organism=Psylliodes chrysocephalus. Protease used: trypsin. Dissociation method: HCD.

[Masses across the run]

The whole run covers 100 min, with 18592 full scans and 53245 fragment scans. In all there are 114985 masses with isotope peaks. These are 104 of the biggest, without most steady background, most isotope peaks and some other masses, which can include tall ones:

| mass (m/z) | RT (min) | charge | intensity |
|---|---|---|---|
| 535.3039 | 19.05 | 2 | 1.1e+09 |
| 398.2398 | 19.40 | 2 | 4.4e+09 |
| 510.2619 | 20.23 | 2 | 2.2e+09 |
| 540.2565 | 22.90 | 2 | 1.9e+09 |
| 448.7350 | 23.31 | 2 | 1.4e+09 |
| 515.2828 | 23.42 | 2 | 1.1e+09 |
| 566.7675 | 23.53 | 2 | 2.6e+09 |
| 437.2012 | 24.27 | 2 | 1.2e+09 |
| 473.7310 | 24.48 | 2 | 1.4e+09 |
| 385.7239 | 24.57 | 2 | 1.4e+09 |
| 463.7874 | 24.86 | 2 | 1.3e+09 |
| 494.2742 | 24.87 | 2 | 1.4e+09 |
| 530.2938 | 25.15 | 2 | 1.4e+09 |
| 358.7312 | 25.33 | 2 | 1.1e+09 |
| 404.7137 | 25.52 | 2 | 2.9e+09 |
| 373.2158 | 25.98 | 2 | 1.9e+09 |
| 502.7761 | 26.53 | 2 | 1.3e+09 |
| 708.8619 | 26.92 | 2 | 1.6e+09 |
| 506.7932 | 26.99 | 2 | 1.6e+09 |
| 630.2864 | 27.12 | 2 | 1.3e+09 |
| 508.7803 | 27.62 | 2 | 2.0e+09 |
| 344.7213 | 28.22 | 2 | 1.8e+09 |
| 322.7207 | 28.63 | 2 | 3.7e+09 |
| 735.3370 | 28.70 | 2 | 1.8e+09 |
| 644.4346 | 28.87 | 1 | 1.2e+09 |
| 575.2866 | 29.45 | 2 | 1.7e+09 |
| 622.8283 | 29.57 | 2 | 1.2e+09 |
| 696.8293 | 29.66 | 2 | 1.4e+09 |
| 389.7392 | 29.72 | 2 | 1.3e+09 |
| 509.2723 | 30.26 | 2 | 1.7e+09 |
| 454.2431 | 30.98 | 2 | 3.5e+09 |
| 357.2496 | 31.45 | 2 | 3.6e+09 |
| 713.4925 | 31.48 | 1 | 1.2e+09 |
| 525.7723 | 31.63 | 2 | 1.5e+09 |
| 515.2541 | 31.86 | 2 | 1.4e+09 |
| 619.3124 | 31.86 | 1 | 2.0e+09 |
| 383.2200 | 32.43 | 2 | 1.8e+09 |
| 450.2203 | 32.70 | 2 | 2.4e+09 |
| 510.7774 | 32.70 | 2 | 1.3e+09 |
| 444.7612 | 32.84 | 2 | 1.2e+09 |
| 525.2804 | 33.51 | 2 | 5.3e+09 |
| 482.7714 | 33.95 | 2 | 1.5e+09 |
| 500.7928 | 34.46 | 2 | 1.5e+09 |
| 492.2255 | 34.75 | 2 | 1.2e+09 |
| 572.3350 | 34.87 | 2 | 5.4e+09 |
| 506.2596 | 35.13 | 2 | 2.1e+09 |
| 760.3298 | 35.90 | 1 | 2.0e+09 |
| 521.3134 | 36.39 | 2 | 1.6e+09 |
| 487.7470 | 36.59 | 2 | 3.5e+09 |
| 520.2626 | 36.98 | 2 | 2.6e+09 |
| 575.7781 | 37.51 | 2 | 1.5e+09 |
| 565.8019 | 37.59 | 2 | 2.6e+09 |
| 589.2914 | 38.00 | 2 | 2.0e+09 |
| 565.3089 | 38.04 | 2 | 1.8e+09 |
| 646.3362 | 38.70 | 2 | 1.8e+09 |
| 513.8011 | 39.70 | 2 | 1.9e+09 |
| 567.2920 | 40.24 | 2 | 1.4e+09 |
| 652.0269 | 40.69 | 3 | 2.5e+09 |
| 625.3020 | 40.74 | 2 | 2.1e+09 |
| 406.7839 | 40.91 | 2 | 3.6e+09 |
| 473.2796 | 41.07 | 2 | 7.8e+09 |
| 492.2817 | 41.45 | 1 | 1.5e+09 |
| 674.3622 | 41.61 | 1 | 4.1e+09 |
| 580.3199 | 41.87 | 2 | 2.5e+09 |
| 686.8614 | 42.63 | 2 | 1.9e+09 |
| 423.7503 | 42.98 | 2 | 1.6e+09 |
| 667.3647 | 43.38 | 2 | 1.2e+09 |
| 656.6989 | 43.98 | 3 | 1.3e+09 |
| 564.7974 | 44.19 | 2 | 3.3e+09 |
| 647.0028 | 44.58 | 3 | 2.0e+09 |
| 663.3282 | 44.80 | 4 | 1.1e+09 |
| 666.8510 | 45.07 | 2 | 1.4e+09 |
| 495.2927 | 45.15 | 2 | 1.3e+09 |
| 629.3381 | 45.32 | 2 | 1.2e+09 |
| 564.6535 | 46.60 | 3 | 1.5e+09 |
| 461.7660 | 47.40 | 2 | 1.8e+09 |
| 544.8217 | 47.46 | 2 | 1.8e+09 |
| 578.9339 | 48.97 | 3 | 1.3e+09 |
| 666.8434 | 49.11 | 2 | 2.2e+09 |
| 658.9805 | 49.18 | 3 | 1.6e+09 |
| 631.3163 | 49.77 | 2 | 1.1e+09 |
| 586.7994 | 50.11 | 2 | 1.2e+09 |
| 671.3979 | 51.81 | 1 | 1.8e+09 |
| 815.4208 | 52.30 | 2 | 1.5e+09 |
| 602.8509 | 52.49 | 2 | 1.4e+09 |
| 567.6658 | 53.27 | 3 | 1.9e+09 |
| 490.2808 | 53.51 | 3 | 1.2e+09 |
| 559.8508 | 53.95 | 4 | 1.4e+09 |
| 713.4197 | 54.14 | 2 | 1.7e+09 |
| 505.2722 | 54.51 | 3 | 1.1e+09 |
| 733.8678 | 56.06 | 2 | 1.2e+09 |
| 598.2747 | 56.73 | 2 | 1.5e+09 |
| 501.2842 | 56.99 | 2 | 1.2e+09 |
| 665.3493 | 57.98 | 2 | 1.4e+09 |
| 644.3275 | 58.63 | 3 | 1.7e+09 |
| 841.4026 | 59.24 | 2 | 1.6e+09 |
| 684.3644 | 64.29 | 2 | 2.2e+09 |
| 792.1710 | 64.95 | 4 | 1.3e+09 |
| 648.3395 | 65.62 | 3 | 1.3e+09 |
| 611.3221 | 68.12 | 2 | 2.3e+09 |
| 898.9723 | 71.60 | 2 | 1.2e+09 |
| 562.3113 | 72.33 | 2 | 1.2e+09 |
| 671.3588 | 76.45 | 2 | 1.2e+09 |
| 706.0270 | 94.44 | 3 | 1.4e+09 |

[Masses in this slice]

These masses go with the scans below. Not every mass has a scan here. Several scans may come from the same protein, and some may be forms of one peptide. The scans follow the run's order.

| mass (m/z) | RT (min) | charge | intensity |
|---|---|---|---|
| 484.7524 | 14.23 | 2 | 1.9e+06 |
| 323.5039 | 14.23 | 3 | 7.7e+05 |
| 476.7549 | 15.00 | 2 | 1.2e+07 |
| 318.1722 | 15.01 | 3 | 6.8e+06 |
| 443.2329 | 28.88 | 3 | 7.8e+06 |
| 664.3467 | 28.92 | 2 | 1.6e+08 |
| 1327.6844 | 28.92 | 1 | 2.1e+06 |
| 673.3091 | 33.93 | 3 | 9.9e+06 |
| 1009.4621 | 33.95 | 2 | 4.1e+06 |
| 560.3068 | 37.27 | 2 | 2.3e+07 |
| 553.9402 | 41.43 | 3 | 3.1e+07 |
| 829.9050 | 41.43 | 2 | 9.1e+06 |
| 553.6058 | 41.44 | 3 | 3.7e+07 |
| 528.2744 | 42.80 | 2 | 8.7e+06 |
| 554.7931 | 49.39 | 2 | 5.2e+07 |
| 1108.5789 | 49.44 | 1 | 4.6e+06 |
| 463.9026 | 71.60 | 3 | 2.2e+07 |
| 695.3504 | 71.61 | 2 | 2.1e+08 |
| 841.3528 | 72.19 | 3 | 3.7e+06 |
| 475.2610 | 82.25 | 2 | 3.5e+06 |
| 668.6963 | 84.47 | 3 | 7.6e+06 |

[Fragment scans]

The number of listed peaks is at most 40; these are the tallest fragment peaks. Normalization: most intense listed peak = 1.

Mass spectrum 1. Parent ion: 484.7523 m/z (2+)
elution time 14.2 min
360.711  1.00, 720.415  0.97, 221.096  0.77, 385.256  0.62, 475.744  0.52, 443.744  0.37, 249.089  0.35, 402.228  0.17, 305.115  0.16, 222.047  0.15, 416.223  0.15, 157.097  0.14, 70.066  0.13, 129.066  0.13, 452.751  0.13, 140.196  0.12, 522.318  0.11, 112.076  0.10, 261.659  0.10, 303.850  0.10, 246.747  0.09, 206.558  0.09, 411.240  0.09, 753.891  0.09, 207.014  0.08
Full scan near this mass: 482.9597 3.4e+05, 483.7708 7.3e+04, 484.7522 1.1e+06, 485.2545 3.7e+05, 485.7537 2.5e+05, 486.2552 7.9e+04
Labelled peaks: 360.71 [y6²⁺] | 720.42 [y6] | 221.10 [a2] | 385.26 [y3] | 475.74 [prec-H2O²⁺] | 249.09 [b2] | 402.23 [y7-H2O²⁺] | 70.07 [imm. P] | 452.75 [prec-CH4SO²⁺] | 522.32 [y4] | 261.66 [y4²⁺] | 411.24 [y7²⁺]
Possible sequences:
  M[Oxidation]TPTHPIR | 0.90
From: 14-3-3 protein zeta (PSYICH_LOCUS4650, A0A9P0G881)

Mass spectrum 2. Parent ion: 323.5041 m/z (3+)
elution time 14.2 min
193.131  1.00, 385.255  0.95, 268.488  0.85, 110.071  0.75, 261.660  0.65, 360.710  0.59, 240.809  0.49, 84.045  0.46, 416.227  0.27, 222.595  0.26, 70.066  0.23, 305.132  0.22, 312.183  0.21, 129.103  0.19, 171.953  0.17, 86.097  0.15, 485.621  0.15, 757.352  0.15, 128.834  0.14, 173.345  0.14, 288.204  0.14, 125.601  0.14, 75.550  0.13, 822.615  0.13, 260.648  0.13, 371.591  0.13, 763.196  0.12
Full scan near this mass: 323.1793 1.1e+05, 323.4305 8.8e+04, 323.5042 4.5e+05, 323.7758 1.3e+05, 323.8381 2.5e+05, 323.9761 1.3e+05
Same neutral mass as scan 1, in a different charge state and at about the same time. The peaks in common include scan 1's y3, y4²⁺ and y6²⁺.
Labelled peaks: 193.13 [y3²⁺] | 385.26 [y3] | 110.07 [imm. H] | 261.66 [y4²⁺] | 360.71 [y6²⁺] | 240.81 [y6³⁺] | 70.07 [imm. P] | 312.18 [y5²⁺] | 86.10 [imm. L/I] | 288.20 [y2]
Possible sequences:
  M[Oxidation]TPTHPIR | 0.99
From: 14-3-3 protein zeta (PSYICH_LOCUS4650, A0A9P0G881)

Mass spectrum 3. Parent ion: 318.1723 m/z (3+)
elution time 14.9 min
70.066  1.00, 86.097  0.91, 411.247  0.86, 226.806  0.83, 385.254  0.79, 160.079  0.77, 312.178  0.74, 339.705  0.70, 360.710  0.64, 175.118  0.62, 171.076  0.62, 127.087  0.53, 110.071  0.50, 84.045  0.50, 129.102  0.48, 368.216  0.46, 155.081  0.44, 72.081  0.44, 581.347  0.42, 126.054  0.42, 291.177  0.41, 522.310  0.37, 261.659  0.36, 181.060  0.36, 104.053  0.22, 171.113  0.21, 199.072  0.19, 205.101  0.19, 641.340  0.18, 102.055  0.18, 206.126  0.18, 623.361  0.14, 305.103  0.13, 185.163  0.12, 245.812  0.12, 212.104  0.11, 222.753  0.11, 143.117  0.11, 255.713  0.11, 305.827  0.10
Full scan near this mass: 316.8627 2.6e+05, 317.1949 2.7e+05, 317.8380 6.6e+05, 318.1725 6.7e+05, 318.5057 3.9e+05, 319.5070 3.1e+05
Compared with scan 1, the neutral mass is about 15.99 Da lighter. The peaks in common include that scan's y3, y4, y4²⁺ and y6²⁺.
Labelled peaks: 70.07 [imm. P] | 86.10 [imm. L/I] | 385.25 [y3] | 360.71 [y6²⁺] | 175.12 [y1] | 110.07 [imm. H] | 522.31 [y4] | 261.66 [y4²⁺] | 104.05 [imm. M] | 205.10 [a2] | 623.36 [y5]
Possible sequences:
  MTPTHPIR | 0.99
From: 14-3-3 protein zeta (PSYICH_LOCUS4650, A0A9P0G881)

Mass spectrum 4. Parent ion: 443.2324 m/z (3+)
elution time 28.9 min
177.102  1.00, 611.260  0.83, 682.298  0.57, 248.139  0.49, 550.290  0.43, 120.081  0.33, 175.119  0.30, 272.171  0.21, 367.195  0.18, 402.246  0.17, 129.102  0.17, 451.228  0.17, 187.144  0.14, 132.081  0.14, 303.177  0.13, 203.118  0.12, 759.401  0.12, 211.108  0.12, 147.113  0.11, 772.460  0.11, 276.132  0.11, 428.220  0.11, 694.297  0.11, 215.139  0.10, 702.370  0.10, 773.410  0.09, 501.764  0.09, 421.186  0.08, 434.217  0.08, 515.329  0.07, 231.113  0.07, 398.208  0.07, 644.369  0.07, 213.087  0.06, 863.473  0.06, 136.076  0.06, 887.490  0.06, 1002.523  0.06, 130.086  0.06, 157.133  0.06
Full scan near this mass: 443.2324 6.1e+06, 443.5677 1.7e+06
Labelled peaks: 550.29 [y9²⁺] | 175.12 [y1] | 367.20 [y9³⁺] | 402.25 [y3] | 303.18 [y2] | 759.40 [y6] | 211.11 [b2-H2O] | 501.76 [y8²⁺] | 515.33 [y4] | 644.37 [y5] | 887.49 [y7] | 1002.52 [y8]
Possible sequences:
  [Acetyl]-SVPDKDELVQR | 0.99
From: 14-3-3 protein zeta (PSYICH_LOCUS4650, A0A9P0G881)

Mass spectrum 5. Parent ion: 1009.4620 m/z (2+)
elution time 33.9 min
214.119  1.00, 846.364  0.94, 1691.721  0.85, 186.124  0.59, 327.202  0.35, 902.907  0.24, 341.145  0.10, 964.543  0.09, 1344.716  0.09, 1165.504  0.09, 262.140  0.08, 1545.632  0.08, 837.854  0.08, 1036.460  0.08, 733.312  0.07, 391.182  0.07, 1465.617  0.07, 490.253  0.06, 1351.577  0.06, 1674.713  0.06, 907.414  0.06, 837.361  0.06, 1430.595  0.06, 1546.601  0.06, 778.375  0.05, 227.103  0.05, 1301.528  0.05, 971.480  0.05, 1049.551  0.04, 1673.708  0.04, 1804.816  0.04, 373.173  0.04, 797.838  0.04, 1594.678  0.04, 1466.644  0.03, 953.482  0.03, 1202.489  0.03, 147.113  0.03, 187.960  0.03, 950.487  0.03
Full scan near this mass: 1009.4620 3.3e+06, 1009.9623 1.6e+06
Labelled peaks: 214.12 [b2] | 846.36 [y13²⁺] | 1691.72 [y13] | 186.12 [a2] | 327.20 [b3] | 902.91 [y14²⁺] | 341.15 [internal PEN] | 1165.50 [y9] | 262.14 [y2] | 837.85 [y13-NH3²⁺] | 1036.46 [y8] | 733.31 [y11²⁺] | 391.18 [y3] | 1465.62 [y11] | 490.25 [y4] | 1351.58 [y10] | 1674.71 [y13-H2O iso1] | 907.41 [y7] | 837.36 [y13-H2O²⁺] | 778.38 [y6] | 227.10 [internal PE] | 1673.71 [y13-H2O] | 1804.82 [y14] | 373.17 [y3-H2O] | 797.84 [y12²⁺] | 1594.68 [y12] | 147.11 [y1]
Possible sequences:
  NVIPENWEEEC[Carbamidomethyl]KVEDK | 0.99
From: Acid phosphatase (PSYICH_LOCUS10481, A0A9P0D4T7)

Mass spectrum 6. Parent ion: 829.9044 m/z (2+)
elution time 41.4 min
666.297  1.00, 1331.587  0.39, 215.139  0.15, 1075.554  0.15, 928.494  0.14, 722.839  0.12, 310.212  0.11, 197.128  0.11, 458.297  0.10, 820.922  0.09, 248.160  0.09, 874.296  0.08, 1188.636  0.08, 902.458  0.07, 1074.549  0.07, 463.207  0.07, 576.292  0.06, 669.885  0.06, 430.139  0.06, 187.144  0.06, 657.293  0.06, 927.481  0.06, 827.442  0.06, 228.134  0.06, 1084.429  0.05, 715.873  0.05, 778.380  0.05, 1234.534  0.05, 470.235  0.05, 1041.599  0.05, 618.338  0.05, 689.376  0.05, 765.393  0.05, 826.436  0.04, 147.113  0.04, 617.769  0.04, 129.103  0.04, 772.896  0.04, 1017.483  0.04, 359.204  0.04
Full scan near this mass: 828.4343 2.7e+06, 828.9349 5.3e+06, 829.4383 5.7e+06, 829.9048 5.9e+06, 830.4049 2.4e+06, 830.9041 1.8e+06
Labelled peaks: 666.30 [y11²⁺] | 1331.59 [y11] | 215.14 [b2] | 722.84 [y12²⁺] | 310.21 [b3-H2O] | 197.13 [b2-H2O] | 458.30 [y4] | 248.16 [y2] | 902.46 [y7] | 430.14 [internal PGC[Carbamidomethyl]D] | 187.14 [a2] | 657.29 [y11-H2O²⁺] | 1234.53 [y10] | 765.39 [y6] | 147.11 [y1] | 617.77 [y10²⁺] | 129.10 [y1-H2O] | 1017.48 [y8]
Possible sequences:
  LTIPGC[Carbamidomethyl]DHFC[Carbamidomethyl]PLTK | 0.99
From: Acid phosphatase (PSYICH_LOCUS10481, A0A9P0D4T7)
Apparently also in the isolation window: LNNQLFTHIIC[Carbamidomethyl]QR, charge 2, m/z 828.94; its peaks: 228.13 [b2] | 463.21 [y3] | 470.24 [b4] | 576.29 [y4] | 689.38 [y5] | 826.44 [y6] | 927.48 [y7] | 1074.55 [y8]

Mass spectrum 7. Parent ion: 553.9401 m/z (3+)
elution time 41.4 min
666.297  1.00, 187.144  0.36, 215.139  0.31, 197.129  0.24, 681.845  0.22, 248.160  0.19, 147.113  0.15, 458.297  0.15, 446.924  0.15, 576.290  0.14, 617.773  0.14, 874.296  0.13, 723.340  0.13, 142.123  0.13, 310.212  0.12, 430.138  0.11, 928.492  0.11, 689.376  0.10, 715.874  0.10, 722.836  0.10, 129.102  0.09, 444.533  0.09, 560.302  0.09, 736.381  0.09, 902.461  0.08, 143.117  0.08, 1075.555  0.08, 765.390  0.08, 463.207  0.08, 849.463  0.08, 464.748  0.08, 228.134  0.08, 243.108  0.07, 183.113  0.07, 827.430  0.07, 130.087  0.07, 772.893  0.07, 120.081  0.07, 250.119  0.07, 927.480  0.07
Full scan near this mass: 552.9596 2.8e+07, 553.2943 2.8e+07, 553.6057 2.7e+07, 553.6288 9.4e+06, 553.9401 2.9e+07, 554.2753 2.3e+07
Labelled peaks: 666.30 [y11²⁺] | 187.14 [a2] | 215.14 [b2] | 197.13 [b2-H2O] | 248.16 [y2] | 147.11 [y1] | 458.30 [y4] | 617.77 [y10²⁺] | 723.34 [y12²⁺ iso1] | 310.21 [b3-H2O] | 430.14 [internal PGC[Carbamidomethyl]D] | 722.84 [y12²⁺] | 129.10 [y1-H2O] | 444.53 [y11³⁺] | 902.46 [y7] | 765.39 [y6] | 130.09 [y1-NH3] | 120.08 [imm. F]
Possible sequences:
  LTIPGC[Carbamidomethyl]DHFC[Carbamidomethyl]PLTK isolated at M+1 | 0.99
From: Acid phosphatase (PSYICH_LOCUS10481, A0A9P0D4T7)

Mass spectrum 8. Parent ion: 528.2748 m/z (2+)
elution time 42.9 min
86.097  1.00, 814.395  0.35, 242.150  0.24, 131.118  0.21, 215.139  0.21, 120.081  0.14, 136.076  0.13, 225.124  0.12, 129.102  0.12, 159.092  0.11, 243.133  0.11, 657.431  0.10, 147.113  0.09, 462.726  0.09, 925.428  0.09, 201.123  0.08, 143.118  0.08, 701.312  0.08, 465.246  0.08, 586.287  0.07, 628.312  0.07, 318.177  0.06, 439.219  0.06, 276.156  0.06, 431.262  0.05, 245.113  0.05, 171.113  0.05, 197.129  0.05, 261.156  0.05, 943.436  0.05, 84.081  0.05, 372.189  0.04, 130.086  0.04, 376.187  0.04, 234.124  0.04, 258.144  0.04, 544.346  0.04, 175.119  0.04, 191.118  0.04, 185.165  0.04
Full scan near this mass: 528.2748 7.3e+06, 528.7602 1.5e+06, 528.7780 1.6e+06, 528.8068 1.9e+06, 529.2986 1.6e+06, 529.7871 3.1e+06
Labelled peaks: 86.10 [imm. L/I] | 814.40 [y6] | 242.15 [b2] | 120.08 [imm. F] | 136.08 [imm. Y] | 225.12 [b2-NH3] | 129.10 [y1-H2O] | 147.11 [y1] | 462.73 [y7-H2O²⁺] | 925.43 [y7-NH3] | 701.31 [y5] | 586.29 [y4] | 439.22 [y3] | 276.16 [y2] | 84.08 [imm. K-NH3] | 130.09 [y1-NH3] | 376.19 [internal LDF] | 258.14 [y2-H2O]
Possible sequences:
  LQLDFYEK | 0.99
From: Serine protease K12H4.7 (PSYICH_LOCUS9620, A0A9P0GFG2)

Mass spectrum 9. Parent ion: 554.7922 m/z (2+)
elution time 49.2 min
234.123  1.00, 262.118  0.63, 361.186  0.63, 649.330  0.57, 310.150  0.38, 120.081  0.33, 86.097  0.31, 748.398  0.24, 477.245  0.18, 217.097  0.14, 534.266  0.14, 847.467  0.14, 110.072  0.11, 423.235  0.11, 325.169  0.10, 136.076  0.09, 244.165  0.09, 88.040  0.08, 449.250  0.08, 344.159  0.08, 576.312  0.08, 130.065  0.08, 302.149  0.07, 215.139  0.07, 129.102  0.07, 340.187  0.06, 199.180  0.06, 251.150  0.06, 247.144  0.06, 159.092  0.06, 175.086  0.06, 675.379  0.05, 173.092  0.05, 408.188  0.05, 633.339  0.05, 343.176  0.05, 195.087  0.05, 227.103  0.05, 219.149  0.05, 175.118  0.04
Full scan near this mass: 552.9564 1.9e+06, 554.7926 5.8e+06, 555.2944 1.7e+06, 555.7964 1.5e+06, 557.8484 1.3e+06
Labelled peaks: 234.12 [a2] | 262.12 [b2] | 361.19 [b3] | 649.33 [y6] | 310.15 [y3] | 120.08 [imm. F] | 86.10 [imm. L/I] | 748.40 [y7] | 477.25 [internal PELH] | 534.27 [y5-H2O] | 847.47 [y8] | 110.07 [imm. H] | 423.24 [y4] | 325.17 [y6²⁺] | 344.16 [b3-NH3] | 340.19 [internal PEL] | 251.15 [internal LH] | 247.14 [internal FV] | 173.09 [y2] | 343.18 [b3-H2O] | 195.09 [internal HG] | 227.10 [internal PE] | 219.15 [internal FV-CO]
Possible sequences:
  NFVVPELHGP | 0.99
From: Acid phosphatase (PSYICH_LOCUS10481, A0A9P0D4T7)

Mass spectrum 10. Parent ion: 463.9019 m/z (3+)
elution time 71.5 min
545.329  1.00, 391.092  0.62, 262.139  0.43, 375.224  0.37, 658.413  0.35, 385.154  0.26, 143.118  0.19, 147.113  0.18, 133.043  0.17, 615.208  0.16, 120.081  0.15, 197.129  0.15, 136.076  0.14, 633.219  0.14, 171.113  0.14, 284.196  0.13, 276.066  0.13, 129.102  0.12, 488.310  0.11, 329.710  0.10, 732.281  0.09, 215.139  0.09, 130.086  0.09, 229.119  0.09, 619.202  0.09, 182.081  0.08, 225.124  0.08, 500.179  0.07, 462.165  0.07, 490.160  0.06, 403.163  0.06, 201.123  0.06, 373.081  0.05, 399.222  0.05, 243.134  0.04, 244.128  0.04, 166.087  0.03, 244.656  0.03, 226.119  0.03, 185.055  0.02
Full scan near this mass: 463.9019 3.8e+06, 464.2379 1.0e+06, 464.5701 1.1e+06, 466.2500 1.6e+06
Labelled peaks: 545.33 [y5] | 391.09 [internal C[Carbamidomethyl]DD] | 262.14 [y2] | 375.22 [y3] | 658.41 [y6] | 385.15 [b3-H2O] | 143.12 [internal LG-CO] | 147.11 [y1] | 133.04 [imm. C(cam)] | 615.21 [b5-H2O] | 633.22 [b5] | 171.11 [internal LG] | 284.20 [internal LGL] | 276.07 [internal C[Carbamidomethyl]D] | 129.10 [y1-H2O] | 488.31 [y4] | 329.71 [y6²⁺] | 732.28 [b6] | 215.14 [a2] | 130.09 [y1-NH3] | 229.12 [internal LD] | 225.12 [b2-H2O] | 500.18 [b4-H2O] | 490.16 [internal C[Carbamidomethyl]DDV] | 403.16 [b3] | 201.12 [internal LD-CO] | 399.22 [internal GLLD] | 243.13 [b2] | 244.13 [y2-H2O] | 244.66 [y4²⁺]
Possible sequences:
  EIC[Carbamidomethyl]DDVLGLLDK | 0.99
From: 14-3-3 protein zeta (PSYICH_LOCUS4650, A0A9P0G881)

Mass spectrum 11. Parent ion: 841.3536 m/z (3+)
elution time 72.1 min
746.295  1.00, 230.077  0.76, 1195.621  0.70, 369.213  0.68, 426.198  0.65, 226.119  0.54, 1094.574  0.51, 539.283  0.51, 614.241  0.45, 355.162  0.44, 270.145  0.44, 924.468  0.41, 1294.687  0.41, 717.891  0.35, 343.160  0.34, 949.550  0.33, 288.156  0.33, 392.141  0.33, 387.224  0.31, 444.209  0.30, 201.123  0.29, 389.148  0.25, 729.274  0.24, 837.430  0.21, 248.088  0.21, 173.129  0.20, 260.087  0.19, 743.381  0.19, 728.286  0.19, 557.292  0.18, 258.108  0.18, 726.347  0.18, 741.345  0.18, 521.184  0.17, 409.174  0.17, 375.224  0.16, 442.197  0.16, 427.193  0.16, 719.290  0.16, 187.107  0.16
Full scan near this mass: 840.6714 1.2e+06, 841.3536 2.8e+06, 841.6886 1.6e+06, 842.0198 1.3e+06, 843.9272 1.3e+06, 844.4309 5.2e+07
Labelled peaks: 746.30 [y7] | 230.08 [b2] | 426.20 [b4-H2O] | 539.28 [b5-H2O] | 614.24 [internal PQESGD] | 355.16 [internal EPQ] | 343.16 [b3] | 392.14 [y4] | 444.21 [b4] | 729.27 [y7-NH3] | 248.09 [y2] | 260.09 [internal SGD] | 728.29 [y7-H2O] | 557.29 [b5] | 258.11 [internal GEA] | 726.35 [b6-NH3] | 521.18 [y5] | 442.20 [internal PQES]
Possible sequences:
  DNLTLWTSDTQGEADEPQESGDN | 0.90
From: 14-3-3 protein zeta (PSYICH_LOCUS4650, A0A9P0G881)

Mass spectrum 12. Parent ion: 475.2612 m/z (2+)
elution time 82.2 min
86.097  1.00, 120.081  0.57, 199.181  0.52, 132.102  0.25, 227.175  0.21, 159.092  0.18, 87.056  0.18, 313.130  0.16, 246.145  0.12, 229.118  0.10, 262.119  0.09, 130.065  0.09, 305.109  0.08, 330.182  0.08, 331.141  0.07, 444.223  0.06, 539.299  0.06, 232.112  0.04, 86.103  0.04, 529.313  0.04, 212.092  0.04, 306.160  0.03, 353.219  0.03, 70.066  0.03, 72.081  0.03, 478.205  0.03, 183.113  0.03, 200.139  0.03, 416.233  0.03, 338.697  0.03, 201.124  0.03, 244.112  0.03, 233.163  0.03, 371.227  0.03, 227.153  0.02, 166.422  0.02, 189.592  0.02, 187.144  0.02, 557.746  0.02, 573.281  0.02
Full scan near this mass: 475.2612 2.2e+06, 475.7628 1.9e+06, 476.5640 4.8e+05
Labelled peaks: 86.10 [imm. L/I] | 120.08 [imm. F] | 199.18 [a2] | 132.10 [y1] | 227.18 [b2] | 159.09 [imm. W] | 87.06 [imm. N] | 313.13 [internal GSW-H2O] | 246.15 [y2] | 229.12 [y2-NH3] | 262.12 [internal FN] | 331.14 [internal GSW] | 444.22 [internal IGSW] | 539.30 [b5-H2O] | 353.22 [b4-H2O] | 478.21 [internal GSWF] | 371.23 [b4]
Possible sequences:
  IIGSWFNL | 0.60
From: Serine protease K12H4.7 (PSYICH_LOCUS9620, A0A9P0GFG2), if the peptide is right

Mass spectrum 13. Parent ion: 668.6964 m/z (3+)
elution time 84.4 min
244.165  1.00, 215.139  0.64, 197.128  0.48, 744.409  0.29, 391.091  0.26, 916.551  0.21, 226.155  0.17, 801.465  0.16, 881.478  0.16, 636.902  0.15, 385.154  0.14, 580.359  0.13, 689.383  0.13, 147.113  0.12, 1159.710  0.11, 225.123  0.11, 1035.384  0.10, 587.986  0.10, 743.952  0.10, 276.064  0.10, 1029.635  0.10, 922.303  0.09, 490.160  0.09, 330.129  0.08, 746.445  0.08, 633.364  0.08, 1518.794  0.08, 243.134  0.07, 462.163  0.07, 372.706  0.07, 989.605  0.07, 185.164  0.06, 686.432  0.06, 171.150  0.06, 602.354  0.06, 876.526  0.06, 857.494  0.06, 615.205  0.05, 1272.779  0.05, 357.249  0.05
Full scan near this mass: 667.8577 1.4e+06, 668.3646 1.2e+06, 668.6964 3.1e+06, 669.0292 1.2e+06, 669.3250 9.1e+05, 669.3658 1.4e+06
Relative to scan 10, this peptide measures about 614.38 Da heavier. Shared peaks include scan 10's b2 and y1. Shifted by that mass, divided by the ion's charge: scan 10's y2 to 876.53 (y7 here), y3 to 989.61 (y8 here), y5 to 1159.71 (y10 here), y6 to 1272.78 (y11 here), y6²⁺ to 636.90 (y11²⁺ here).
Labelled peaks: 244.17 [y2] | 215.14 [a2] | 391.09 [internal C[Carbamidomethyl]DD] | 226.16 [y2-H2O] | 801.47 [y14²⁺] | 881.48 [y15²⁺] | 636.90 [y11²⁺] | 385.15 [b3-H2O] | 580.36 [y10²⁺] | 147.11 [y1] | 1159.71 [y10] | 225.12 [b2-H2O] | 587.99 [y15³⁺] | 743.95 [y13²⁺] | 276.06 [internal C[Carbamidomethyl]D] | 490.16 [internal C[Carbamidomethyl]DDV] | 330.13 [internal DDV] | 243.13 [b2] | 989.61 [y8] | 686.43 [y12²⁺] | 876.53 [y7] | 615.21 [b5-H2O] | 1272.78 [y11] | 357.25 [y3]
Possible sequences:
  EIC[Carbamidomethyl]DDVLGLLDKYLIPK | 0.99
From: 14-3-3 protein zeta (PSYICH_LOCUS4650, A0A9P0G881)

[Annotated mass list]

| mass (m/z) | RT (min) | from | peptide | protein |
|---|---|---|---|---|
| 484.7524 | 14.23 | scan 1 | M[Oxidation]TPTHPIR | 14-3-3 protein zeta (A0A9P0G881) |
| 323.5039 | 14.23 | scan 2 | M[Oxidation]TPTHPIR | 14-3-3 protein zeta (A0A9P0G881) |
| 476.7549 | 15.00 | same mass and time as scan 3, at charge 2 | MTPTHPIR | 14-3-3 protein zeta (A0A9P0G881) |
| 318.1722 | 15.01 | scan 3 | MTPTHPIR | 14-3-3 protein zeta (A0A9P0G881) |
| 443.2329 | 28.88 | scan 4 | [Acetyl]-SVPDKDELVQR | 14-3-3 protein zeta (A0A9P0G881) |
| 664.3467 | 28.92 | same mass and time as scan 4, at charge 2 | [Acetyl]-SVPDKDELVQR | 14-3-3 protein zeta (A0A9P0G881) |
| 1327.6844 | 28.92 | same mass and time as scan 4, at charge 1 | [Acetyl]-SVPDKDELVQR | 14-3-3 protein zeta (A0A9P0G881) |
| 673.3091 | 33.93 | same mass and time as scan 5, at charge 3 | NVIPENWEEEC[Carbamidomethyl]KVEDK | Acid phosphatase (A0A9P0D4T7) |
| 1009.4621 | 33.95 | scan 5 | NVIPENWEEEC[Carbamidomethyl]KVEDK | Acid phosphatase (A0A9P0D4T7) |
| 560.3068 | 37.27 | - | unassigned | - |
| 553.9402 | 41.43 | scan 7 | LTIPGC[Carbamidomethyl]DHFC[Carbamidomethyl]PLTK isolated at M+1 | Acid phosphatase (A0A9P0D4T7) |
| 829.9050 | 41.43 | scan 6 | LTIPGC[Carbamidomethyl]DHFC[Carbamidomethyl]PLTK | Acid phosphatase (A0A9P0D4T7) |
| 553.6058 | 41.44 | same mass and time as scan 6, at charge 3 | LTIPGC[Carbamidomethyl]DHFC[Carbamidomethyl]PLTK | Acid phosphatase (A0A9P0D4T7) |
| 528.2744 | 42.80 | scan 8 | LQLDFYEK | Serine protease K12H4.7 (A0A9P0GFG2) |
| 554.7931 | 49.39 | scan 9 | NFVVPELHGP | Acid phosphatase (A0A9P0D4T7) |
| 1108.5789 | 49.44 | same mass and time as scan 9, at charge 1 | NFVVPELHGP | Acid phosphatase (A0A9P0D4T7) |
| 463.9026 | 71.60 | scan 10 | EIC[Carbamidomethyl]DDVLGLLDK | 14-3-3 protein zeta (A0A9P0G881) |
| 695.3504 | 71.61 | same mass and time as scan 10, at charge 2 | EIC[Carbamidomethyl]DDVLGLLDK | 14-3-3 protein zeta (A0A9P0G881) |
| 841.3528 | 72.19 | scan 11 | DNLTLWTSDTQGEADEPQESGDN | 14-3-3 protein zeta (A0A9P0G881) |
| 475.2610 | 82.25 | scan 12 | IIGSWFNL (uncertain) | Serine protease K12H4.7 (A0A9P0GFG2), if the peptide is right |
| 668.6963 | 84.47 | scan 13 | EIC[Carbamidomethyl]DDVLGLLDKYLIPK | 14-3-3 protein zeta (A0A9P0G881) |

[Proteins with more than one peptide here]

- Scans 1, 2, 3, 4, 10, 11 and 13: 5 peptides of 14-3-3 protein zeta (PSYICH_LOCUS4650, A0A9P0G881). These scans cover residues 2-12, 95-111, 163-170 and 226-248 of its 248 residues.
- Scans 5, 6, 7 and 9: 3 peptides of Acid phosphatase (PSYICH_LOCUS10481, A0A9P0D4T7). These scans cover residues 342-355 and 362-387 of its 387 residues.